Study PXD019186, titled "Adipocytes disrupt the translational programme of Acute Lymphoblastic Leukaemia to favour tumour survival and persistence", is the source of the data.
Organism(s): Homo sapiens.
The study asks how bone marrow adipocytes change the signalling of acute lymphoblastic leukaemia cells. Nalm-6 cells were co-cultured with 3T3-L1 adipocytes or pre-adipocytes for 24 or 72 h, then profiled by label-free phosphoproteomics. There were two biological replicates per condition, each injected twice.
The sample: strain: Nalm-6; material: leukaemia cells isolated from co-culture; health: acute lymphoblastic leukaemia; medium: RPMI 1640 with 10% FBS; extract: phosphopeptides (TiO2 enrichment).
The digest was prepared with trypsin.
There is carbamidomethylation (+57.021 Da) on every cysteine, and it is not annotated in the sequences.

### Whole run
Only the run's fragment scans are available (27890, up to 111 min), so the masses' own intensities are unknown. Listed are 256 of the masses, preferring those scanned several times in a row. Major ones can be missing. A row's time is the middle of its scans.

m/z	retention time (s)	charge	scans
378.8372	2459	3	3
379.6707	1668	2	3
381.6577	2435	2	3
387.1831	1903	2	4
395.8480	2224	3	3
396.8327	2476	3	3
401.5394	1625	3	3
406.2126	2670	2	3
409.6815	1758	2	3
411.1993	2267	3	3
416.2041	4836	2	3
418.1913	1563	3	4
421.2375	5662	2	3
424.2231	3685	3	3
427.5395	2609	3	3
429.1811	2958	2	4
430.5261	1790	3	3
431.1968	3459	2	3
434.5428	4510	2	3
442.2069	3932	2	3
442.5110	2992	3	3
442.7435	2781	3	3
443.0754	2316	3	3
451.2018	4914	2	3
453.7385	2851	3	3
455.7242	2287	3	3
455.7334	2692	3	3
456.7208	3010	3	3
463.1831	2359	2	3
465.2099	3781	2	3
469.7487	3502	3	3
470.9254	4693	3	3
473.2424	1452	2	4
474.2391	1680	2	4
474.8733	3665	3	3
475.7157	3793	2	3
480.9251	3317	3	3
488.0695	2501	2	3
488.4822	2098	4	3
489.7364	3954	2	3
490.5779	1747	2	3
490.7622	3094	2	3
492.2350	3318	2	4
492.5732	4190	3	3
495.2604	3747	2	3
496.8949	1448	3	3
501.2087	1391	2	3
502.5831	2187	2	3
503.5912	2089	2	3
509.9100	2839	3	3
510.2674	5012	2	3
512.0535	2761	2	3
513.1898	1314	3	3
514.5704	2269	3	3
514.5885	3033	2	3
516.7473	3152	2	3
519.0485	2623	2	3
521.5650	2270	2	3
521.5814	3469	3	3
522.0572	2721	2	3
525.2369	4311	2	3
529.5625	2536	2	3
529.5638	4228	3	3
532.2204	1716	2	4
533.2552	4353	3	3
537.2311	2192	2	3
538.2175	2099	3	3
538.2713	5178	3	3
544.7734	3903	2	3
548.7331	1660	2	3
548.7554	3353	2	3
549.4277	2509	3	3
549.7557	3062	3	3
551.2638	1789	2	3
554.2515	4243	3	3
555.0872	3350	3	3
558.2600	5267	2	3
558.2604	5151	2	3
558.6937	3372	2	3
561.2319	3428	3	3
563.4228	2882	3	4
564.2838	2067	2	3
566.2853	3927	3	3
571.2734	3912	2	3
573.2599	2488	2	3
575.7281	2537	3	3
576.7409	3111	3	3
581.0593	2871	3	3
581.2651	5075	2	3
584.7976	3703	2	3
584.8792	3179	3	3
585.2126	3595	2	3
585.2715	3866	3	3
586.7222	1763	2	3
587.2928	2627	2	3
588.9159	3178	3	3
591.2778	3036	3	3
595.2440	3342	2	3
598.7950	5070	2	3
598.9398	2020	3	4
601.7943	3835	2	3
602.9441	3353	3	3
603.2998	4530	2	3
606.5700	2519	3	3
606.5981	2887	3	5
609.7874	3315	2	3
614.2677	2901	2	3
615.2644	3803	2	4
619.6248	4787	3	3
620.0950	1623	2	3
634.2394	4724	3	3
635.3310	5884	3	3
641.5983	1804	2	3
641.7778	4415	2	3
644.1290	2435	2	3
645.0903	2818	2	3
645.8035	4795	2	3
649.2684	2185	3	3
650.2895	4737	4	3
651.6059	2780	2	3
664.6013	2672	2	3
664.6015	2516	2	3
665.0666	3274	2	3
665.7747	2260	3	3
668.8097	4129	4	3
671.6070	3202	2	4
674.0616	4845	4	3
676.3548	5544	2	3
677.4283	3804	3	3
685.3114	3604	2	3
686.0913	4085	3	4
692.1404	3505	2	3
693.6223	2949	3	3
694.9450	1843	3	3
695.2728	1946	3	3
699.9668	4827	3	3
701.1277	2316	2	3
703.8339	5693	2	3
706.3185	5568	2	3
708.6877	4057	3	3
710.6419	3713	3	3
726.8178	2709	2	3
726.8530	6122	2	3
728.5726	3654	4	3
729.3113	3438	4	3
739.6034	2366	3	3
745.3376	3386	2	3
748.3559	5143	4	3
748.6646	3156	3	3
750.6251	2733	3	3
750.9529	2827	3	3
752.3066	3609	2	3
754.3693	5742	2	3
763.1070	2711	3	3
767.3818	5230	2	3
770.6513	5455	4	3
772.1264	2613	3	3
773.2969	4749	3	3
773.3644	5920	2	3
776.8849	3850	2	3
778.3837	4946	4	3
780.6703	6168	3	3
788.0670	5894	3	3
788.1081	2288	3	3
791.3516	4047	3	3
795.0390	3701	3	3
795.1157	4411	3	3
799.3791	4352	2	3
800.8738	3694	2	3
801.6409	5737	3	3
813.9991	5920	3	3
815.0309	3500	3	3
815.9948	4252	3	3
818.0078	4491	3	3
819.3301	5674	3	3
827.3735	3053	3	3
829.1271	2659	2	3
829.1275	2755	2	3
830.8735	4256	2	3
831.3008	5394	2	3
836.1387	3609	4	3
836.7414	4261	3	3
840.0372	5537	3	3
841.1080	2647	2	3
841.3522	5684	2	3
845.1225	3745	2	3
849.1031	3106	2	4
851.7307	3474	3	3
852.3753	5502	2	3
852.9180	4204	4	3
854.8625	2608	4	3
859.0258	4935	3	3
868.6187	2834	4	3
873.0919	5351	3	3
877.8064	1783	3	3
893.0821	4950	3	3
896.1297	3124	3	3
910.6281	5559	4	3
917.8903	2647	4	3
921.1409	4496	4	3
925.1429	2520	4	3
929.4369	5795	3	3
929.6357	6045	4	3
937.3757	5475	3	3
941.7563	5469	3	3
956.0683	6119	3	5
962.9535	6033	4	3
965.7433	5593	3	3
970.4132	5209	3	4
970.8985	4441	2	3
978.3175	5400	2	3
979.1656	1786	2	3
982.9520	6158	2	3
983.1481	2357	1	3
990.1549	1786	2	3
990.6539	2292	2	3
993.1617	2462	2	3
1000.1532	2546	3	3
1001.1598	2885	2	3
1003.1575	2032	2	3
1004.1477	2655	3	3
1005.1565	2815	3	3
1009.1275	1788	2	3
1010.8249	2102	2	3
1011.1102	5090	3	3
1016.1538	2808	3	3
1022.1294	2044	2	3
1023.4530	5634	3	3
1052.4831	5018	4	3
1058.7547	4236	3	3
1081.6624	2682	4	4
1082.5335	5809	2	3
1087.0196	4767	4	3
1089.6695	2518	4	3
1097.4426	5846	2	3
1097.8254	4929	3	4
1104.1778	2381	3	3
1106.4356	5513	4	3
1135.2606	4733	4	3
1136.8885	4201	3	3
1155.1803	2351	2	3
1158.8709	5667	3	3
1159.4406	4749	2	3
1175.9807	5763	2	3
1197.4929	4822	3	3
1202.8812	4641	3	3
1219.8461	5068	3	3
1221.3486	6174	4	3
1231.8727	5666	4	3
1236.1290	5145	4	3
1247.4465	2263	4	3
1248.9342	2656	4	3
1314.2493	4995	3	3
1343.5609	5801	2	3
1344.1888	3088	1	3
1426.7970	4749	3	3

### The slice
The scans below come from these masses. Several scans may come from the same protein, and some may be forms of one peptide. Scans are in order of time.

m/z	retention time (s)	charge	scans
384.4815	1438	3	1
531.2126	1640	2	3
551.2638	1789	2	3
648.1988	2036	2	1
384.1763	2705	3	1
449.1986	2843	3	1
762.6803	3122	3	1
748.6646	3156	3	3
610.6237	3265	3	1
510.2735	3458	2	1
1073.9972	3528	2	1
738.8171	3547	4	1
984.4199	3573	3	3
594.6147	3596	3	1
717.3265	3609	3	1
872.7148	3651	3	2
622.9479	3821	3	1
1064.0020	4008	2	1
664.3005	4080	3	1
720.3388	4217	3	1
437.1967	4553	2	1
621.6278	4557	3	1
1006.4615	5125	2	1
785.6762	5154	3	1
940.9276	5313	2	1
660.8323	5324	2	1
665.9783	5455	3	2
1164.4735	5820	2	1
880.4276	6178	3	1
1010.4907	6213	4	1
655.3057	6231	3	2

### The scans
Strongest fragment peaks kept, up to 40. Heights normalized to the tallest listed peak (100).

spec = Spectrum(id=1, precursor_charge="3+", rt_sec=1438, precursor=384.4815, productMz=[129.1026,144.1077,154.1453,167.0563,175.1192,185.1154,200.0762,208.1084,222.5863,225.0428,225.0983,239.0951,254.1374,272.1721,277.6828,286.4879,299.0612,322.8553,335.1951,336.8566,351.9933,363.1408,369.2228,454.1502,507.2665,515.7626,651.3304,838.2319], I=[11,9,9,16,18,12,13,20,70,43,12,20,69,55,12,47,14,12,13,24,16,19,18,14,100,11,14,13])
Best hit: HSCSGSS[+79.9663]PPR
Posterior probability: 0.60
Alternative assignments: HSCSGS[+79.9663]SPPR, probability 0.20; HSCS[+79.9663]GSSPPR, probability 0.05
Ions assigned for the leading candidate: [(272.1721, "y2+"), (369.2228, "y3+"), (175.1192, "y1+"), (454.1502, "b4-H2O+"), (225.0983, "b2+"), (185.1154, "y3++")]

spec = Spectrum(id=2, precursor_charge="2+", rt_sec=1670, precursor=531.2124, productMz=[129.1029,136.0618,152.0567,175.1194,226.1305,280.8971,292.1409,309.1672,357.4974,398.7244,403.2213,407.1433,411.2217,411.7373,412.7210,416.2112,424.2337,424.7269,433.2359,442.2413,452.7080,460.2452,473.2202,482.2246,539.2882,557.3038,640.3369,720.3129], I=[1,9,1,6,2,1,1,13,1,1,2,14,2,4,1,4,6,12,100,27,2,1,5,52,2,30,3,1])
Best hit: S[+79.9663]RT[+79.9663]PPTSR
Posterior probability: 0.95
Ions assigned: [(482.2246, "prec-H3PO4++"), (557.3038, "y5+"), (442.2413, "y4-H2O+"), (407.1433, "b3-H3PO4+"), (175.1194, "y1+"), (640.3369, "y6-H3PO4+"), (539.2882, "y5-H2O+"), (226.1305, "b2-H3PO4+"), (460.2452, "y4+"), (720.3129, "y6-H2O+"), (398.7244, "y7-H3PO4++")]

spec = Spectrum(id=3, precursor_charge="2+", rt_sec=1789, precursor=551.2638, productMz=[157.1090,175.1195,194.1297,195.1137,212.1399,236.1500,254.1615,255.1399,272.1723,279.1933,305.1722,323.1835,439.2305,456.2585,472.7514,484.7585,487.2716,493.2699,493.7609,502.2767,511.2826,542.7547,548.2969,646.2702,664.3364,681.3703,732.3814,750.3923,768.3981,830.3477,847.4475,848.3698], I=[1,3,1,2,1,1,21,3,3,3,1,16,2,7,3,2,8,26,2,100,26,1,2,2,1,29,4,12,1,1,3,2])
Best hit: RPS[+79.9663]PQPSPR
Posterior probability: 0.99
Ions assigned: [(502.2767, "prec-H3PO4++"), (681.3703, "y6+"), (254.1615, "b2+"), (323.1835, "b3-H3PO4+"), (750.3923, "y7-H3PO4+"), (456.2585, "y4+"), (732.3814, "b7-H3PO4+"), (847.4475, "y8-H3PO4+"), (272.1723, "y2+"), (175.1195, "y1+"), (646.2702, "b5+"), (439.2305, "y4-NH3+"), (548.2969, "b5-H3PO4+"), (848.3698, "y7+"), (157.1090, "y1-H2O+"), (542.7547, "prec-NH3++"), (664.3364, "y6-NH3+"), (236.1500, "b2-H2O+")]

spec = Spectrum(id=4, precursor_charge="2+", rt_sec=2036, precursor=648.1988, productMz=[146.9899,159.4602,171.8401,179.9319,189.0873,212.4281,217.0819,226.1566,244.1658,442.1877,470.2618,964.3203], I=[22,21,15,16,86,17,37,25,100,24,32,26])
Best hit: SECDS[+79.9663]S[+79.9663]PEPK
Posterior probability: 0.85
Ions assigned: [(244.1658, "y2+"), (189.0873, "a2+"), (217.0819, "b2+"), (470.2618, "y4+"), (226.1566, "y2-H2O+")]

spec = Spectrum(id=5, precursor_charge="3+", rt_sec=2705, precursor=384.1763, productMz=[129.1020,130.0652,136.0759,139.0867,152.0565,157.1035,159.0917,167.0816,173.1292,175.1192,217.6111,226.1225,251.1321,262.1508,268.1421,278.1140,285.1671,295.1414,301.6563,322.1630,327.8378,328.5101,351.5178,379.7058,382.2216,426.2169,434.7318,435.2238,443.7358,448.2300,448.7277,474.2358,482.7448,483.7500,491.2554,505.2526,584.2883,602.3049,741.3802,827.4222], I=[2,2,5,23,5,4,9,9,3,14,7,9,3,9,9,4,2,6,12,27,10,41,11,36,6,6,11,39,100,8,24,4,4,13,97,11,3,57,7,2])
Best hit: S[+79.9663]PQRPGWSR
Posterior probability: 0.99
Ions assigned: [(443.7358, "y7++"), (602.3049, "y5+"), (328.5101, "y8+++"), (435.2238, "y7-NH3++"), (379.7058, "y6++"), (175.1192, "y1+"), (483.7500, "y8-NH3++"), (301.6563, "y5++"), (351.5178, "prec-H3PO4+++"), (434.7318, "y7-H2O++"), (505.2526, "y4+"), (167.0816, "b2-H3PO4+"), (159.0917, "imm. W"), (262.1508, "y2+"), (226.1225, "b4-H3PO4++"), (448.2300, "y3+"), (741.3802, "y6-NH3+"), (295.1414, "b3-H3PO4+"), (382.2216, "internal-PQR"), (584.2883, "y5-H2O+"), (285.1671, "internal-QR")]

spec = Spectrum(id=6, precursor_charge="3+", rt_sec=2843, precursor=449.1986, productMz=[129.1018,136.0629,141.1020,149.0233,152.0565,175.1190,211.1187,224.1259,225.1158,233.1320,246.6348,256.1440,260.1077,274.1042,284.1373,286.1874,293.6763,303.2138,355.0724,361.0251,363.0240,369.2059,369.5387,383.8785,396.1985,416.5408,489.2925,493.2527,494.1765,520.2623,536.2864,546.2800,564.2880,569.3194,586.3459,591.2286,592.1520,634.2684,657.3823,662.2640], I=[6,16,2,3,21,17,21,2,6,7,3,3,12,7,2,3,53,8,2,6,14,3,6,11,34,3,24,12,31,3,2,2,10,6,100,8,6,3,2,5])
Best hit: S[+79.9663]RTS[+79.9663]PAPWKR
Posterior probability: 0.60
Alternative assignments: SRT[+79.9663]S[+79.9663]PAPWKR, probability 0.25; S[+79.9663]RT[+79.9663]SPAPWKR, probability 0.15
Ions assigned for the leading candidate: [(586.3459, "y4+"), (293.6763, "y4++"), (494.1765, "b4-H3PO4+"), (489.2925, "y3+"), (175.1190, "y1+"), (591.2286, "b5-H3PO4+"), (303.2138, "y2+"), (592.1520, "b4+"), (569.3194, "y4-NH3+"), (662.2640, "b6-H3PO4+"), (369.2059, "y6-NH3++"), (256.1440, "internal-PW-CO"), (416.5408, "prec-H3PO4+++"), (286.1874, "y2-NH3+"), (657.3823, "y5+"), (284.1373, "internal-PW")]

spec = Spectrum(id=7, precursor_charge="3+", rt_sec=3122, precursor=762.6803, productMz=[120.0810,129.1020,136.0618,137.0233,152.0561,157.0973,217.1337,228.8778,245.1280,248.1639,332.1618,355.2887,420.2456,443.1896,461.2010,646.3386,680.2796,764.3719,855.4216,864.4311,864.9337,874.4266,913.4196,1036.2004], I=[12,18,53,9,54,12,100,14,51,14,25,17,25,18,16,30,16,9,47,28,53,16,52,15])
Best hit: PFSEPGTTSTQRPSS[+79.9663]PETATK
Posterior probability: 0.50
Alternative assignments: PFSEPGTTSTQRPS[+79.9663]SPETATK, probability 0.15; PFSEPGTTS[+79.9663]TQRPSSPETATK, probability 0.10; PFSEPGT[+79.9663]TSTQRPSSPETATK, probability 0.05
Ions assigned for the leading candidate: [(217.1337, "a2+"), (864.9337, "y17-H3PO4++ isotope"), (913.4196, "y17++"), (245.1280, "b2+"), (646.3386, "y6+"), (864.4311, "y17-H3PO4++"), (332.1618, "b3+"), (420.2456, "y4+"), (129.1020, "y1-H2O+"), (443.1896, "b4-H2O+"), (461.2010, "b4+"), (248.1639, "y2+"), (120.0810, "imm. F")]

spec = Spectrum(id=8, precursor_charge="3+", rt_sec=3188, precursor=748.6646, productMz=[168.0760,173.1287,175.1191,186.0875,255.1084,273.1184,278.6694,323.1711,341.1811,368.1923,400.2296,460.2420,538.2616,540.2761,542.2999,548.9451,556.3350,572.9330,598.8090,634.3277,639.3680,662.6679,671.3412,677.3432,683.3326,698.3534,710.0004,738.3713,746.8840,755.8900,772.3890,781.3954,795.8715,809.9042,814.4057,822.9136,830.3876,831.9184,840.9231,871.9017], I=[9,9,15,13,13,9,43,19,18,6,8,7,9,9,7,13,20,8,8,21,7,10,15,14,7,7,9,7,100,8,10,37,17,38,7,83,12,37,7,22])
Best hit: QGSITS[+79.9663]PQANEQSVT[+79.9663]PQRR
Posterior probability: 0.85
Alternative assignments: QGSITS[+79.9663]PQANEQS[+79.9663]VTPQRR, probability 0.10
Ions assigned for the leading candidate: [(746.8840, "y13-H3PO4++"), (278.6694, "y4++"), (634.3277, "y11-H3PO4++"), (556.3350, "y4+"), (795.8715, "y13++"), (175.1191, "y1+"), (255.1084, "b3-H2O+"), (186.0875, "b2+"), (830.3876, "y14-H3PO4++"), (273.1184, "b3+"), (168.0760, "b2-H2O+"), (598.8090, "y10-H3PO4++"), (698.3534, "y12-H3PO4++"), (639.3680, "y5-H3PO4+"), (368.1923, "b4-H2O+")]

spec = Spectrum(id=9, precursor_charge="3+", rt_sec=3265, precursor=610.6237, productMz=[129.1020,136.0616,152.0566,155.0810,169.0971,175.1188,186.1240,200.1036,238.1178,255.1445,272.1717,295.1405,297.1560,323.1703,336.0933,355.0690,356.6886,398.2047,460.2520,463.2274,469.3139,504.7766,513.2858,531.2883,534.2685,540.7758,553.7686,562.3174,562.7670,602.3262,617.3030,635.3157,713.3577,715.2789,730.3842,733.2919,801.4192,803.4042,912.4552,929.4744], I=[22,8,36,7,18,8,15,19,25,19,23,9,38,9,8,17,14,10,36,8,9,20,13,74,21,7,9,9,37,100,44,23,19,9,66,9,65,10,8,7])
Best hit: S[+79.9663]PAGPAATPAQAQAASTPR
Posterior probability: 0.98
Ions assigned: [(602.3262, "y6+"), (531.2883, "y5+"), (730.3842, "y7+"), (801.4192, "y8+"), (297.1560, "internal-PAQ"), (460.2520, "y4+"), (238.1178, "b3-H3PO4+"), (635.3157, "b8-H3PO4+"), (272.1717, "y2+"), (534.2685, "b7-H3PO4+"), (713.3577, "y7-NH3+"), (200.1036, "internal-AQ"), (255.1445, "y2-NH3+"), (169.0971, "internal-PA"), (356.6886, "y7-H2O++"), (803.4042, "b10-H3PO4+"), (398.2047, "internal-TPAQ"), (323.1703, "internal-PAGP"), (715.2789, "b8-H2O+"), (733.2919, "b8+"), (295.1405, "b4-H3PO4+"), (463.2274, "b6-H3PO4+"), (336.0933, "b3+"), (912.4552, "y9-NH3+"), (175.1188, "y1+"), (929.4744, "y9+"), (155.0810, "internal-GP"), (540.7758, "y11-NH3++")]

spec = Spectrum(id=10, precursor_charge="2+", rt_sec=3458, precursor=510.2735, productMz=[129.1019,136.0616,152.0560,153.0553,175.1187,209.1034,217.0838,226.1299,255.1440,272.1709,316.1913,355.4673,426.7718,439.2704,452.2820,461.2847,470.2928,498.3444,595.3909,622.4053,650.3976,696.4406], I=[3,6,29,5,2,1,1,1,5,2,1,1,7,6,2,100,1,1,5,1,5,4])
Best hit: S[+79.9663]RTPLLPR
Posterior probability: 0.99
Ions assigned: [(461.2847, "prec-H3PO4++"), (426.7718, "y7++"), (650.3976, "b6-H3PO4+"), (595.3909, "y5+"), (255.1440, "y2-NH3+"), (696.4406, "y6+"), (272.1709, "y2+"), (175.1187, "y1+"), (226.1299, "b2-H3PO4+"), (498.3444, "y4+")]

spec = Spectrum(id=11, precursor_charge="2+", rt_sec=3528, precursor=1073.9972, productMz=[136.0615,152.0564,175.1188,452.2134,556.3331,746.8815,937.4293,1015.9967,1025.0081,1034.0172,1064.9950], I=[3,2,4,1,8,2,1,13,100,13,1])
Best hit: [-17.0265]-QGSITSPQANEQSVT[+79.9663]PQRR
Posterior probability: 0.40
Alternative assignments: [-17.0265]-QGSITSPQANEQS[+79.9663]VTPQRR, probability 0.15
Ions assigned for the leading candidate: [(1025.0081, "prec-H3PO4++"), (556.3331, "y4+"), (175.1188, "y1+"), (746.8815, "y13-H3PO4++"), (1064.9950, "prec-H2O++"), (452.2134, "b5-H2O+")]

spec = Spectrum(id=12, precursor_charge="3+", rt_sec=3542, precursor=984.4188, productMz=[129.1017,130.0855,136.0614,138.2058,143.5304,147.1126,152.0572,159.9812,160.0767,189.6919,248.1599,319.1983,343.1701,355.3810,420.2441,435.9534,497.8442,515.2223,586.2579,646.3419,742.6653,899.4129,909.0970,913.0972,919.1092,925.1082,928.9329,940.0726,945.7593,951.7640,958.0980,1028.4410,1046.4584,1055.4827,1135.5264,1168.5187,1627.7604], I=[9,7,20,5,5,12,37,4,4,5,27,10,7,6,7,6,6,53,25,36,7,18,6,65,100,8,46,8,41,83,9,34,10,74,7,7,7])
Best hit: RGEGDAPFS[+79.9663]EPGTTSTQRPSS[+79.9663]PETATK
Posterior probability: 0.35
Alternative assignments: RGEGDAPFSEPGTTS[+79.9663]TQRPSS[+79.9663]PETATK, probability 0.10; RGEGDAPFSEPGT[+79.9663]TSTQRPSS[+79.9663]PETATK, probability 0.05; RGEGDAPFSEPGTT[+79.9663]STQRPSS[+79.9663]PETATK, probability 0.05
Ions assigned for the leading candidate: [(951.7640, "prec-H3PO4+++"), (515.2223, "b5+"), (928.9329, "b18-H3PO4++"), (646.3419, "y6+"), (1028.4410, "b10-H3PO4+"), (248.1599, "y2+"), (586.2579, "b6+"), (899.4129, "b9-H3PO4+"), (147.1126, "y1+"), (319.1983, "y3+"), (129.1017, "y1-H2O+"), (343.1701, "b3+"), (420.2441, "y4+"), (1135.5264, "y10-H2O+"), (130.0855, "y1-NH3+")]

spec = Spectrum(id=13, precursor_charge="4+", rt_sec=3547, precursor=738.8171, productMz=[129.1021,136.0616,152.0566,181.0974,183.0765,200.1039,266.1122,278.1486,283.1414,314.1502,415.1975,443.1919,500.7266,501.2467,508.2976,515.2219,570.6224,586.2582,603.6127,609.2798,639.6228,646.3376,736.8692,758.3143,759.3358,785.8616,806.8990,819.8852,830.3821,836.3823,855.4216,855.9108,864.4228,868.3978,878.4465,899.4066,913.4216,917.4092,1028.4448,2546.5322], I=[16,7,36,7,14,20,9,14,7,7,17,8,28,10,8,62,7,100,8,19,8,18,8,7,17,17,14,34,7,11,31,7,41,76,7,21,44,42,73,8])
Best hit: RGEGDAPFS[+79.9663]EPGTTSTQRPSS[+79.9663]PETATK with an M+1 precursor
Posterior probability: 0.55
Alternative assignments: RGEGDAPFS[+79.9663]EPGTTSTQRPS[+79.9663]SPETATK with an M+1 precursor, probability 0.10; RGEGDAPFS[+79.9663]EPGTTS[+79.9663]TQRPSSPETATK with an M+1 precursor, probability 0.10; RGEGDAPFS[+79.9663]EPGTTST[+79.9663]QRPSSPETATK with an M+1 precursor, probability 0.05
Ions assigned for the leading candidate: [(586.2582, "b6+"), (1028.4448, "b10-H3PO4+"), (515.2219, "b5+"), (913.4216, "y17++"), (864.4228, "y17-H3PO4++"), (899.4066, "b9-H3PO4+"), (609.2798, "y17+++"), (646.3376, "y6+"), (785.8616, "y14++"), (129.1021, "y1-H2O+"), (836.3823, "y15++"), (736.8692, "y14-H3PO4++"), (830.3821, "b8+")]

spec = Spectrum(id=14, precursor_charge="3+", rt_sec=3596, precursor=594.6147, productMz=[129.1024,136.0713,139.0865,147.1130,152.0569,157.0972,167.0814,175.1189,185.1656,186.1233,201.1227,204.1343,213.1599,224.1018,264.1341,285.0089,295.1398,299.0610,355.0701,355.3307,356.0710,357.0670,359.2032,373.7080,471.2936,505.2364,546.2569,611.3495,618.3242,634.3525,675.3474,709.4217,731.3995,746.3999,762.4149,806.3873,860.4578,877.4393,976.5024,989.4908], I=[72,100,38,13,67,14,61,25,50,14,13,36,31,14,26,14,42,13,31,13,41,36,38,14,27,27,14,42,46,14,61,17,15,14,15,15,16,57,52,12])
Best hit: S[+79.9663]PQVKPASTMGM[+15.9949]GPLGK
Posterior probability: 0.95
Ions assigned: [(129.1024, "y1-H2O+"), (167.0814, "b2-H3PO4+"), (675.3474, "y7+"), (618.3242, "y6+"), (611.3495, "y7-CH4SO+"), (295.1398, "b3-H3PO4+"), (204.1343, "y2+"), (471.2936, "y5+"), (806.3873, "y8+"), (186.1233, "y2-H2O+"), (147.1130, "y1+")]

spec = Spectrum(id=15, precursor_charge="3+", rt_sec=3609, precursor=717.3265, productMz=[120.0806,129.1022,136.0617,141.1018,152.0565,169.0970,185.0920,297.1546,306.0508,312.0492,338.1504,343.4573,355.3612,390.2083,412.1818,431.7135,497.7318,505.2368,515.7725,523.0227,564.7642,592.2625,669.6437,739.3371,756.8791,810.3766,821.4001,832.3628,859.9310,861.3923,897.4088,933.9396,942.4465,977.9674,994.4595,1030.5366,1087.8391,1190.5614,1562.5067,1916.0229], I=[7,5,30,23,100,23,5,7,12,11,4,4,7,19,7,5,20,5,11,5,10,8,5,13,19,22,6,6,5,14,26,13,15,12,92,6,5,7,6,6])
Best hit: PAQDQPRS[+79.9663]PVPSAFSDQSR
Posterior probability: 0.99
Ions assigned: [(994.4595, "y9+"), (897.4088, "y8+"), (169.0970, "b2+"), (141.1018, "a2+"), (810.3766, "y7+"), (497.7318, "y9++"), (390.2083, "y3+"), (756.8791, "y14-H3PO4++"), (942.4465, "y17-H3PO4++"), (861.3923, "y15-NH3++"), (739.3371, "y6+"), (977.9674, "y18-H3PO4++"), (592.2625, "y5+"), (412.1818, "b4+"), (297.1546, "b3+"), (1190.5614, "y11+"), (120.0806, "imm. F"), (431.7135, "b8-H3PO4++"), (185.0920, "internal-PS"), (505.2368, "y4+")]

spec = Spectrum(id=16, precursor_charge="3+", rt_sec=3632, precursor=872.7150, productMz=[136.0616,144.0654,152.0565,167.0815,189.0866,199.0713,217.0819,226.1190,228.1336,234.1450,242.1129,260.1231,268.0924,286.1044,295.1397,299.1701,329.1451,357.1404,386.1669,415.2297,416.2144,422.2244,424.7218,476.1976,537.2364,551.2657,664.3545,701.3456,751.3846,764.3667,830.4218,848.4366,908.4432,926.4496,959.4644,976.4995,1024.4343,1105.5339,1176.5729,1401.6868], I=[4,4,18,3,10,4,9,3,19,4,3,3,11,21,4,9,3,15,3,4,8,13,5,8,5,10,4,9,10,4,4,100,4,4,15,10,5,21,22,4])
Best hit: DTSATSQSVNGS[+79.9663]PQAEQPSLESTSK
Posterior probability: 0.85
Alternative assignments: DTSATSQS[+79.9663]VNGSPQAEQPSLESTSK, probability 0.10; DTSATS[+79.9663]QSVNGSPQAEQPSLESTSK, probability 0.05
Ions assigned for the leading candidate: [(848.4366, "y8+"), (1176.5729, "y11+"), (286.1044, "b3-H2O+"), (1105.5339, "y10+"), (959.4644, "y9-NH3+"), (357.1404, "b4-H2O+"), (422.2244, "y4+"), (189.0866, "a2+"), (751.3846, "y7+"), (976.4995, "y9+"), (551.2657, "y5+"), (701.3456, "y13++"), (217.0819, "b2+"), (476.1976, "b5+"), (424.7218, "y8++"), (234.1450, "y2+"), (1401.6868, "y13+"), (830.4218, "y8-H2O+"), (199.0713, "b2-H2O+"), (664.3545, "y6+"), (764.3667, "y15-H3PO4++"), (242.1129, "internal-TSA-H2O"), (329.1451, "internal-QAE"), (226.1190, "internal-PQ"), (260.1231, "internal-TSA")]

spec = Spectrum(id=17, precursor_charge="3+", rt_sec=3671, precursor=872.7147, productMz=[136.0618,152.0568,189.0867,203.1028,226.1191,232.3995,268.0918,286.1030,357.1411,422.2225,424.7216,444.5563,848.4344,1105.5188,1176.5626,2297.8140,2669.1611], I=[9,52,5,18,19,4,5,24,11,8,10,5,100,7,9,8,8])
Best hit: DTSATSQSVNGS[+79.9663]PQAEQPSLESTSK
Posterior probability: 0.30
Alternative assignments: DTSATSQS[+79.9663]VNGSPQAEQPSLESTSK, probability 0.05; DTS[+79.9663]ATSQSVNGSPQAEQPSLESTSK, probability 0.05; DTSATS[+79.9663]QSVNGSPQAEQPSLESTSK, probability 0.05
Ions assigned for the leading candidate: [(848.4344, "y8+"), (286.1030, "b3-H2O+"), (226.1191, "internal-PQ"), (203.1028, "y4-NH3++"), (357.1411, "b4-H2O+"), (424.7216, "y8++"), (1176.5626, "y11+"), (422.2225, "y4+"), (1105.5188, "y10+"), (189.0867, "a2+")]

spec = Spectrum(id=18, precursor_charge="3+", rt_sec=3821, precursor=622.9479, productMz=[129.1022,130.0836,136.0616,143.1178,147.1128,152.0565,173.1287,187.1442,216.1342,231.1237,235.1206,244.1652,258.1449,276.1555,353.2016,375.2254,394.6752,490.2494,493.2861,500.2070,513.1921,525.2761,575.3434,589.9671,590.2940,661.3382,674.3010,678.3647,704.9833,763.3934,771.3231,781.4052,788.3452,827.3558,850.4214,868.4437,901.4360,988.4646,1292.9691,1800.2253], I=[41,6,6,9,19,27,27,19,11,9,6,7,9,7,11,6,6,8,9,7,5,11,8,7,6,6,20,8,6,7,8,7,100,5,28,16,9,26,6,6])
Best hit: SKHPSLMSINS[+79.9663]DDVEK
Posterior probability: 0.99
Ions assigned: [(788.3452, "y7-H3PO4+"), (129.1022, "y1-H2O+"), (850.4214, "b8-H2O+"), (988.4646, "y9-H3PO4+"), (674.3010, "y6-H3PO4+"), (147.1128, "y1+"), (868.4437, "b8+"), (216.1342, "b2+"), (901.4360, "y8-H3PO4+"), (258.1449, "y2-H2O+"), (490.2494, "y4+"), (781.4052, "b7+"), (276.1555, "y2+"), (763.3934, "b7-H2O+"), (500.2070, "y8++"), (375.2254, "y3+"), (394.6752, "y7-H3PO4++"), (235.1206, "internal-HP"), (590.2940, "prec-H3PO4+++")]

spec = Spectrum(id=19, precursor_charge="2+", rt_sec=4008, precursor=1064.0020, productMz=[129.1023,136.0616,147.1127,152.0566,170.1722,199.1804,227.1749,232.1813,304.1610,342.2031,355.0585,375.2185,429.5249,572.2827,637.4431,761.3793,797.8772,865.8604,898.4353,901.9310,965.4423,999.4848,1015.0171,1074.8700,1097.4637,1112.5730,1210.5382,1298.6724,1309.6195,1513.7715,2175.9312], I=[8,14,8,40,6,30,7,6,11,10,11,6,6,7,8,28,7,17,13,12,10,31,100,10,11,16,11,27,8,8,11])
Best hit: LIDSSGSASVLTHSSS[+79.9663]GNSLK
Posterior probability: 0.30
Alternative assignments: LIDSSGSASVLTHSS[+79.9663]SGNSLK, probability 0.25; LIDSSGSASVLTHS[+79.9663]SSGNSLK, probability 0.25; LIDSSGSASVLTHSSSGNS[+79.9663]LK, probability 0.20
Ions assigned for the leading candidate: [(1015.0171, "prec-H3PO4++"), (999.4848, "y10-H3PO4+"), (199.1804, "a2+"), (761.3793, "y8-H3PO4+"), (1298.6724, "y13-H3PO4+"), (1112.5730, "y11-H3PO4+"), (898.4353, "y9-H3PO4+"), (901.9310, "y19-H3PO4++"), (1210.5382, "y11+"), (1097.4637, "y10+"), (342.2031, "b3+"), (1513.7715, "y16-H3PO4+"), (129.1023, "y1-H2O+"), (1309.6195, "y12+"), (147.1127, "y1+"), (227.1749, "b2+")]

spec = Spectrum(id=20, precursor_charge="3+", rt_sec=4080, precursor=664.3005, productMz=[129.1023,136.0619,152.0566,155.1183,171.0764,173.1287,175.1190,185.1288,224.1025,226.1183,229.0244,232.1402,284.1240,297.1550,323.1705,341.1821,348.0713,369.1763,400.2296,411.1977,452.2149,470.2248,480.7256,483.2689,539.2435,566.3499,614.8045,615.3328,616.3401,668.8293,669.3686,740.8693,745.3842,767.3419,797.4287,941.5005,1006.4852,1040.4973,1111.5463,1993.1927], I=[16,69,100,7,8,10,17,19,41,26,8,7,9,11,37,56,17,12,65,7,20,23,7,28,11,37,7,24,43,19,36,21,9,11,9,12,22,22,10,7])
Best hit: [-17.0265]-QGSITSPQANEQSVT[+79.9663]PQR
Posterior probability: 0.95
Ions assigned: [(400.2296, "y3+"), (341.1821, "a4+"), (669.3686, "y6-H3PO4+"), (483.2689, "y4-H3PO4+"), (470.2248, "b5+"), (452.2149, "b5-H2O+"), (668.8293, "y12-H3PO4++"), (175.1190, "y1+"), (369.1763, "b4+"), (767.3419, "y6+"), (539.2435, "b6-H2O+"), (297.1550, "internal-PQA"), (1111.5463, "y10-H3PO4+"), (797.4287, "y7-H3PO4+"), (411.1977, "internal-PQAN")]

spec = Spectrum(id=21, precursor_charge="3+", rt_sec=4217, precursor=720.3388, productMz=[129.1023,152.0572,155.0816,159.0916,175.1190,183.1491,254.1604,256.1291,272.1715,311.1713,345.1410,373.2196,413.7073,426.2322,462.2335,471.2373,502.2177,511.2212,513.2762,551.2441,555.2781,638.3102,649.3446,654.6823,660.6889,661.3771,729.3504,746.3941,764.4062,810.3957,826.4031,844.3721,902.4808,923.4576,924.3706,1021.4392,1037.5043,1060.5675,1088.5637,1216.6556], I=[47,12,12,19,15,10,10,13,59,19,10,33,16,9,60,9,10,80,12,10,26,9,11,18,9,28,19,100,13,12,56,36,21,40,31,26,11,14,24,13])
Best hit: ATTPLSQEPVNPPSEAS[+79.9663]PTR
Posterior probability: 0.85
Ions assigned: [(511.2212, "y9++"), (462.2335, "y9-H3PO4++"), (826.4031, "y8-H3PO4+"), (923.4576, "y9-H3PO4+"), (373.2196, "y3+"), (555.2781, "internal-PLSQE"), (1021.4392, "y9+"), (729.3504, "y7-H3PO4+"), (311.1713, "internal-PVN"), (413.7073, "y8-H3PO4++"), (175.1190, "y1+"), (256.1291, "b3-H2O+"), (155.0816, "b2-H2O+"), (513.2762, "y5-H3PO4+"), (810.3957, "b8-H2O+"), (1037.5043, "y10-H3PO4+"), (502.2177, "y9-H2O++"), (345.1410, "internal-SQE"), (426.2322, "internal-PLSQ")]

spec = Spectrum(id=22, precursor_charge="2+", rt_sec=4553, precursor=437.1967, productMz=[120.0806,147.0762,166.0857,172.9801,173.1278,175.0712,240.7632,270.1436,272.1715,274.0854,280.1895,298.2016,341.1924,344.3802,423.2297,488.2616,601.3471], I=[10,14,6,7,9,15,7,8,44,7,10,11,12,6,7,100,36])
Best hit: SSLFS[+79.9663]PR
Posterior probability: 0.95
Ions assigned: [(488.2616, "y4-H3PO4+"), (272.1715, "y2+"), (601.3471, "y5-H3PO4+"), (175.0712, "b2+"), (147.0762, "a2+"), (341.1924, "y3-H3PO4+"), (120.0806, "imm. F"), (270.1436, "b3-H2O+")]

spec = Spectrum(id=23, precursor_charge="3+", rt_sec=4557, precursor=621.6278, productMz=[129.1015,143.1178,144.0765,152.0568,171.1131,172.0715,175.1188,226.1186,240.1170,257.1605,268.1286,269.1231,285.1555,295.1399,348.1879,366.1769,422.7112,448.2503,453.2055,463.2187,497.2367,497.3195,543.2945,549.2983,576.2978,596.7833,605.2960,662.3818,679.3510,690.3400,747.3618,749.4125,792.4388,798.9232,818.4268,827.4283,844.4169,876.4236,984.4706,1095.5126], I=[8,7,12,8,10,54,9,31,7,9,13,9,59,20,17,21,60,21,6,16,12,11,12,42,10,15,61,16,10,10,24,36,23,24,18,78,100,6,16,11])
Best hit: NGILASPQS[+79.9663]APGNLDNSK
Posterior probability: 0.95
Alternative assignments: NGILAS[+79.9663]PQSAPGNLDNSK, probability 0.05
Ions assigned for the leading candidate: [(844.4169, "y8+"), (605.2960, "y12-H3PO4++"), (422.7112, "y8++"), (285.1555, "b3+"), (172.0715, "b2+"), (226.1186, "internal-PQ"), (747.3618, "y7+"), (348.1879, "y3+"), (463.2187, "y4+"), (984.4706, "y10-H3PO4+"), (268.1286, "b3-NH3+"), (144.0765, "a2+"), (497.2367, "internal-PGNLD"), (576.2978, "y5+"), (171.1131, "internal-GI"), (690.3400, "y6+"), (257.1605, "a3+"), (269.1231, "internal-PGN"), (129.1015, "y1-H2O+"), (143.1178, "internal-GI-CO")]

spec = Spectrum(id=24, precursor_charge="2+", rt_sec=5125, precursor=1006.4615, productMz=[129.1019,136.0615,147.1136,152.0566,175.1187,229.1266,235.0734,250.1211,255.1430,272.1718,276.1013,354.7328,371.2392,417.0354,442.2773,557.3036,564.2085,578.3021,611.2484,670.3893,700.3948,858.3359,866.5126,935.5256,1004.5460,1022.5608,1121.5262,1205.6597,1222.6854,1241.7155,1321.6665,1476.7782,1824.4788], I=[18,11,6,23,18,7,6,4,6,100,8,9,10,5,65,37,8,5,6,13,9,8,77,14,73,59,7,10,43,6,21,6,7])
Best hit: AGM[+15.9949]SSNQSISS[+79.9663]PVLDAVPR
Posterior probability: 0.98
Ions assigned: [(272.1718, "y2+"), (866.5126, "y8+"), (442.2773, "y4+"), (1022.5608, "y10-H3PO4+"), (1222.6854, "y12-H3PO4+"), (557.3036, "y5+"), (175.1187, "y1+"), (935.5256, "y9-H3PO4+"), (670.3893, "y6+"), (371.2392, "y3+"), (276.1013, "b3+"), (564.2085, "b6+"), (235.0734, "internal-M[+15.9949]S"), (255.1430, "y2-NH3+")]

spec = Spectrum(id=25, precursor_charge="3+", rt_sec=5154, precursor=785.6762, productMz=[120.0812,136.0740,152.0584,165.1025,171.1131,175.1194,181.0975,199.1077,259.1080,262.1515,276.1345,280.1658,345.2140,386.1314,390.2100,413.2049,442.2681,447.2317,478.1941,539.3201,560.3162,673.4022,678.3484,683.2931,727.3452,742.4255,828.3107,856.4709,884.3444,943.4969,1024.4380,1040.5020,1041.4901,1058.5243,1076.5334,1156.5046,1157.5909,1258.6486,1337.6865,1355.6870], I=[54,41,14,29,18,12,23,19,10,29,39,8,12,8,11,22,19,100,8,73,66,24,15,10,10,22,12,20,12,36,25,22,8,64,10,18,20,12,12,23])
Best hit: FQSDSSSYPTVDSNS[+79.9663]LLGQSR
Posterior probability: 0.99
Ions assigned: [(447.2317, "y4+"), (560.3162, "y5+"), (1058.5243, "y10-H3PO4+"), (120.0812, "imm. F"), (136.0740, "imm. Y"), (276.1345, "b2+"), (943.4969, "y9-H3PO4+"), (262.1515, "y2+"), (673.4022, "y6+"), (1355.6870, "y13-H3PO4+"), (181.0975, "internal-PT-H2O"), (413.2049, "internal-PTVD"), (742.4255, "y7-H3PO4+"), (1157.5909, "y11-H3PO4+"), (856.4709, "y8-H3PO4+"), (199.1077, "internal-PT"), (171.1131, "internal-LG"), (1156.5046, "y10+"), (678.3484, "y13-H3PO4++"), (884.3444, "b8-H2O+"), (1258.6486, "y12-H3PO4+"), (175.1194, "y1+"), (390.2100, "y3+"), (259.1080, "b2-NH3+"), (727.3452, "y13++"), (478.1941, "b4+")]

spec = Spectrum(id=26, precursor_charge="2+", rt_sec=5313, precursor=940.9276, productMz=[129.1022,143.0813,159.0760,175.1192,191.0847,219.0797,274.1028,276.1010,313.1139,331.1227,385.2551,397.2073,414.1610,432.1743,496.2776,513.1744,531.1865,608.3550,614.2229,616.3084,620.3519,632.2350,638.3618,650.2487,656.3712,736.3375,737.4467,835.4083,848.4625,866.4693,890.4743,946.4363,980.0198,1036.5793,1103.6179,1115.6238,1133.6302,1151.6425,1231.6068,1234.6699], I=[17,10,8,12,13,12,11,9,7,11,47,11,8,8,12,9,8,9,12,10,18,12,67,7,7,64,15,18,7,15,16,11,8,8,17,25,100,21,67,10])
Best hit: SMGTGDTPGLEVPSS[+79.9663]PLR
Posterior probability: 0.90
Alternative assignments: SMGTGDTPGLEVPS[+79.9663]SPLR, probability 0.10
Ions assigned for the leading candidate: [(1133.6302, "y11-H3PO4+"), (638.3618, "y6-H3PO4+"), (1231.6068, "y11+"), (736.3375, "y6+"), (385.2551, "y3+"), (835.4083, "y7+"), (866.4693, "y8-H3PO4+"), (191.0847, "a2+"), (219.0797, "b2+"), (632.2350, "b7-H2O+"), (496.2776, "internal-PGLEV"), (175.1192, "y1+"), (946.4363, "y8-H2O+"), (397.2073, "internal-PGLE"), (331.1227, "internal-GTGD"), (274.1028, "internal-TGD"), (616.3084, "y11++"), (1234.6699, "y12-H3PO4+"), (276.1010, "b3+"), (1036.5793, "y10-H3PO4+"), (531.1865, "b6-H2O+"), (159.0760, "internal-GT"), (650.2487, "b7+")]

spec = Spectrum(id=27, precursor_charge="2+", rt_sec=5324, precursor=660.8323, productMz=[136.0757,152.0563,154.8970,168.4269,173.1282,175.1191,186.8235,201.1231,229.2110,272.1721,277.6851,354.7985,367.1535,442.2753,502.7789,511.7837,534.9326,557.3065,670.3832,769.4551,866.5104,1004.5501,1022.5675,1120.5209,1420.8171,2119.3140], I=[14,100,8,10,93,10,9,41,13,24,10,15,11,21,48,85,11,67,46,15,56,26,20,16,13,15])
Against scan 24, the neutral mass is about 691.26 Da lighter. Shared peaks include that scan's y1+, y2+, y4+, y5+, y6+ and y8+.
Best hit: SISS[+79.9663]PVLDAVPR
Posterior probability: 0.85
Alternative assignments: SIS[+79.9663]SPVLDAVPR, probability 0.15
Ions assigned for the leading candidate: [(173.1282, "a2+"), (511.7837, "y10-H3PO4++"), (557.3065, "y5+"), (866.5104, "y8+"), (670.3832, "y6+"), (201.1231, "b2+"), (272.1721, "y2+"), (442.2753, "y4+"), (1022.5675, "y10-H3PO4+"), (1120.5209, "y10+"), (769.4551, "y7+"), (175.1191, "y1+")]

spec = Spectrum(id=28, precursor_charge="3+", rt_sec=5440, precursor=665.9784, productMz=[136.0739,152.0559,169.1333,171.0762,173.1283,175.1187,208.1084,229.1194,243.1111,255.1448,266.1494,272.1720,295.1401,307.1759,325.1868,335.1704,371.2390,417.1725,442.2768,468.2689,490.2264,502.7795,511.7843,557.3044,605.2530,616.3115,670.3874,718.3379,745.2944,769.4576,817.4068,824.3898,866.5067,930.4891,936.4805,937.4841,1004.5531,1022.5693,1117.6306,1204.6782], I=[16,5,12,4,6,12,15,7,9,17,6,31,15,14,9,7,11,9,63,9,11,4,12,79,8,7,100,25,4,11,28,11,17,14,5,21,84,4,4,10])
Relative to scan 24, the neutral mass is about 16.00 Da lighter. Recurring here: scan 24's y1+, y2+, y3+, y4+, y5+, y6+ and y8+.
Best hit: AGMSSNQSISS[+79.9663]PVLDAVPR
Posterior probability: 0.95
Ions assigned: [(670.3874, "y6+"), (557.3044, "y5+"), (442.2768, "y4+"), (272.1720, "y2+"), (255.1448, "y2-NH3+"), (866.5067, "y8+"), (175.1187, "y1+"), (511.7843, "y10-H3PO4++"), (769.4576, "y7+"), (371.2390, "y3+"), (417.1725, "internal-SSNQ"), (468.2689, "y9-H3PO4++"), (229.1194, "internal-LD"), (745.2944, "b8-H2O+"), (1022.5693, "y10-H3PO4+")]

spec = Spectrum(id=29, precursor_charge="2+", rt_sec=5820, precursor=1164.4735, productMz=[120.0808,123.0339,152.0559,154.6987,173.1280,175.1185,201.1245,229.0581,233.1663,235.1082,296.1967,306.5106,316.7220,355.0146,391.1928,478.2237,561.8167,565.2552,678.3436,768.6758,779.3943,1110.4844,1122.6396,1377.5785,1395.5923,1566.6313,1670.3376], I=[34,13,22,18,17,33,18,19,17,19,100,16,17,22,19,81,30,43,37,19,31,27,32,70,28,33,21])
Best hit: LSLFSDGDSS[+79.9663]ESEDTLSSSER
Posterior probability: 0.40
Alternative assignments: LSLFSDGDS[+79.9663]SESEDTLSSSER, probability 0.40
Ions assigned for the leading candidate: [(296.1967, "b3-H2O+"), (478.2237, "y4+"), (565.2552, "y5+"), (678.3436, "y6+"), (120.0808, "imm. F"), (175.1185, "y1+"), (779.3943, "y7+"), (1395.5923, "y13-H3PO4+"), (1110.4844, "y10+"), (391.1928, "y3+"), (235.1082, "internal-FS"), (201.1245, "b2+"), (173.1280, "a2+")]

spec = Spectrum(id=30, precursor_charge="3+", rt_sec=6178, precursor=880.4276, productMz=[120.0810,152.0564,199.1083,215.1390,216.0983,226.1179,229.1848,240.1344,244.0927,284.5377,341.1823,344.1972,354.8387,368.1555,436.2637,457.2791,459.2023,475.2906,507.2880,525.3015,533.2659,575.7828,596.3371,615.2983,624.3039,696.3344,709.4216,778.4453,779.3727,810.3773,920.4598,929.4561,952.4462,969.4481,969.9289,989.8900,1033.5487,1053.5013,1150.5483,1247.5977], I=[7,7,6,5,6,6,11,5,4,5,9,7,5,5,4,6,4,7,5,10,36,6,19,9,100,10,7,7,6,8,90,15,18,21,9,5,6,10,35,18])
Best hit: TPAALAALS[+79.9663]LTGSGTPPTAANYPSSSR
Posterior probability: 0.40
Alternative assignments: TPAALAALSLTGS[+79.9663]GTPPTAANYPSSSR, probability 0.25; TPAALAALSLT[+79.9663]GSGTPPTAANYPSSSR, probability 0.15; TPAALAALSLTGSGT[+79.9663]PPTAANYPSSSR, probability 0.15
Ions assigned for the leading candidate: [(624.3039, "y12++"), (533.2659, "y5+"), (1150.5483, "y11+"), (596.3371, "b7+"), (952.4462, "y9+"), (1247.5977, "y12+"), (696.3344, "y6+"), (1053.5013, "y10+"), (525.3015, "b6+"), (341.1823, "b4+"), (615.2983, "y12-H2O++"), (810.3773, "y7+"), (778.4453, "b9-H3PO4+"), (709.4216, "b8+"), (575.7828, "y11++"), (199.1083, "b2+"), (507.2880, "b6-H2O+"), (215.1390, "internal-LT"), (240.1344, "internal-PAA"), (436.2637, "b5-H2O+")]

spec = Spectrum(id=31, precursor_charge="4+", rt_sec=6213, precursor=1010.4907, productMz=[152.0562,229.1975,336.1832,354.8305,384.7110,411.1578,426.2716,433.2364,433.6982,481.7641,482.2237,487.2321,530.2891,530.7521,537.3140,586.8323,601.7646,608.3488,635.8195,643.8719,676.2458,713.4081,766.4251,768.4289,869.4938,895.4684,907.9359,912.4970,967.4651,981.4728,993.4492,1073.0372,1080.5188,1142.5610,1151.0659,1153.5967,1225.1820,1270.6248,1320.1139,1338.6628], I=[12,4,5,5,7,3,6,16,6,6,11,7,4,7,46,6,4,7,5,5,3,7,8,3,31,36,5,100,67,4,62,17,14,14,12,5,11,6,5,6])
Best hit: GS[+79.9663]PPRPPPPPPLLGTVSS[+79.9663]PSSSPTHLWTGEVSAAPPPAR
Posterior probability: 0.65
Alternative assignments: GS[+79.9663]PPRPPPPPPLLGTVS[+79.9663]SPSSSPTHLWTGEVSAAPPPAR, probability 0.10
Ions assigned for the leading candidate: [(537.3140, "y5+"), (1073.0372, "y21++"), (433.2364, "b9-H3PO4++"), (1151.0659, "y23-H3PO4++"), (482.2237, "b9++"), (766.4251, "y8+"), (384.7110, "b8-H3PO4++"), (608.3488, "y6+"), (530.7521, "b10++"), (586.8323, "b12-H3PO4++"), (1338.6628, "y13+"), (433.6982, "b8++"), (481.7641, "b10-H3PO4++"), (1270.6248, "b12+"), (635.8195, "b12++"), (336.1832, "b7-H3PO4++"), (1320.1139, "y26-NH3++")]

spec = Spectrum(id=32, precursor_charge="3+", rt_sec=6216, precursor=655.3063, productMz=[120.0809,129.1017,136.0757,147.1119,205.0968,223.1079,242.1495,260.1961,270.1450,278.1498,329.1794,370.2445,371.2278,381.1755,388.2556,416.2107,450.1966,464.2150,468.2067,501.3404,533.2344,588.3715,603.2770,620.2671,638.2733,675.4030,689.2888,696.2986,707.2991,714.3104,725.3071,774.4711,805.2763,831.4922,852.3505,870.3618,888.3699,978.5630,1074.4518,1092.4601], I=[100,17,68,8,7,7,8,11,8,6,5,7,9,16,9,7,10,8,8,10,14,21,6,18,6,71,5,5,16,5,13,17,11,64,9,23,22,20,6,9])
Best hit: SST[+79.9663]PPGESYFGVSSLQLK
Posterior probability: 0.55
Alternative assignments: SS[+79.9663]TPPGESYFGVSSLQLK, probability 0.20; S[+79.9663]STPPGESYFGVSSLQLK, probability 0.20
Ions assigned for the leading candidate: [(120.0809, "imm. F"), (675.4030, "y6+"), (136.0757, "imm. Y"), (831.4922, "y8+"), (888.3699, "b9-H3PO4+"), (588.3715, "y5+"), (978.5630, "y9+"), (129.1017, "y1-H2O+"), (774.4711, "y7+"), (381.1755, "internal-PPGE"), (725.3071, "b8-H3PO4+"), (805.2763, "b8-H2O+"), (260.1961, "y2+"), (501.3404, "y4+"), (388.2556, "y3+"), (371.2278, "y3-NH3+"), (1092.4601, "b11-H3PO4+"), (242.1495, "internal-LQ"), (468.2067, "internal-PPGES"), (147.1119, "y1+"), (370.2445, "y3-H2O+"), (205.0968, "internal-FG"), (416.2107, "internal-SSLQ"), (638.2733, "b7-H3PO4+"), (329.1794, "internal-SLQ")]

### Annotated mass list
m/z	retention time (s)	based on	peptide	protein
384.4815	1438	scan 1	HSCSGSS[+79.9663]PPR (site uncertain)	SRRM2
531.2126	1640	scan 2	S[+79.9663]RT[+79.9663]PPTSR	SRRM2
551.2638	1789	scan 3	RPS[+79.9663]PQPSPR	SRRM2
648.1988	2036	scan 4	SECDS[+79.9663]S[+79.9663]PEPK	SRRM2
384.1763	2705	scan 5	S[+79.9663]PQRPGWSR	SRRM2
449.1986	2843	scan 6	S[+79.9663]RTS[+79.9663]PAPWKR (site uncertain)	SRRM2
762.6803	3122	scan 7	PFSEPGTTSTQRPSS[+79.9663]PETATK (only a guess)	SRRM2, if the peptide is right
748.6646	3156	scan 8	QGSITS[+79.9663]PQANEQSVT[+79.9663]PQRR (site uncertain)	SRRM2
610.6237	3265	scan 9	S[+79.9663]PAGPAATPAQAQAASTPR	TCOF1
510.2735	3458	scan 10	S[+79.9663]RTPLLPR	SRRM2
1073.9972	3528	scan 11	[-17.0265]-QGSITSPQANEQSVT[+79.9663]PQRR (only a guess)	SRRM2, if the peptide is right
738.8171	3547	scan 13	RGEGDAPFS[+79.9663]EPGTTSTQRPSS[+79.9663]PETATK with an M+1 precursor (site uncertain)	SRRM2
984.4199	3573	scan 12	RGEGDAPFS[+79.9663]EPGTTSTQRPSS[+79.9663]PETATK (only a guess)	SRRM2, if the peptide is right
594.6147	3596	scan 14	S[+79.9663]PQVKPASTMGM[+15.9949]GPLGK	TCOF1
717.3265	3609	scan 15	PAQDQPRS[+79.9663]PVPSAFSDQSR	SRRM2
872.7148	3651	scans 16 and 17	DTSATSQSVNGS[+79.9663]PQAEQPSLESTSK (site uncertain)	ZC3HC1
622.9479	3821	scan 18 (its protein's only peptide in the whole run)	SKHPSLMSINS[+79.9663]DDVEK	LGR5 (rests on one peptide)
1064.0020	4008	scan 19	LIDSSGSASVLTHSSS[+79.9663]GNSLK (site uncertain)	OSBPL9
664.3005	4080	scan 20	[-17.0265]-QGSITSPQANEQSVT[+79.9663]PQR	SRRM2
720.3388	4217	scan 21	ATTPLSQEPVNPPSEAS[+79.9663]PTR	SRRM2
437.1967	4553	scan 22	SSLFS[+79.9663]PR	MICAL3
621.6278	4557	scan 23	NGILASPQS[+79.9663]APGNLDNSK (site uncertain)	SLC4A7 (or a close relative)
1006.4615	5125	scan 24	AGM[+15.9949]SSNQSISS[+79.9663]PVLDAVPR	SRRM2
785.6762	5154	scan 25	FQSDSSSYPTVDSNS[+79.9663]LLGQSR	SRRM2
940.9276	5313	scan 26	SMGTGDTPGLEVPSS[+79.9663]PLR (site uncertain)	ZC3HC1
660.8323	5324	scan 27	SISS[+79.9663]PVLDAVPR (site uncertain)	SRRM2
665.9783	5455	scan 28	AGMSSNQSISS[+79.9663]PVLDAVPR	SRRM2
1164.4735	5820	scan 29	LSLFSDGDSS[+79.9663]ESEDTLSSSER (only a guess)	VRK3, if the peptide is right
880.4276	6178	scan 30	TPAALAALS[+79.9663]LTGSGTPPTAANYPSSSR (site uncertain)	SRRM2
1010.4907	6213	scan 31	GS[+79.9663]PPRPPPPPPLLGTVSS[+79.9663]PSSSPTHLWTGEVSAAPPPAR (uncertain)	FAM117B, if the peptide is right
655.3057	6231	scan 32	SST[+79.9663]PPGESYFGVSSLQLK (site uncertain)	SRRM2

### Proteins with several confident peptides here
- Scans 1, 2, 3, 4, 5, 6, 8, 10, 13, 15, 20, 21, 24, 25, 27, 28, 30 and 32: 17 peptides of Serine/arginine repetitive matrix protein 2 (SRRM2, Q9UQ35). These scans cover residues 303-329, 382-401, 536-544, 852-870, 889-898, 1041-1058, 1138-1158, 1394-1412, 1478-1487, 1842-1849, 1854-1863, 2032-2039, 2302-2328, 2442-2460 and 2700-2708 of its 2752 residues. Scans 7, 11 and 12 may belong here too.
- Scans 9 and 14: 2 peptides of Treacle protein (TCOF1, Q13428). These scans cover residues 503-519 and 967-985 of its 1488 residues.
- Scans 16 and 26: 2 peptides of Zinc finger C3HC-type protein 1 (ZC3HC1, Q86WB0). These scans cover residues 51-75 and 381-398 of its 502 residues. Scan 17 may belong here too.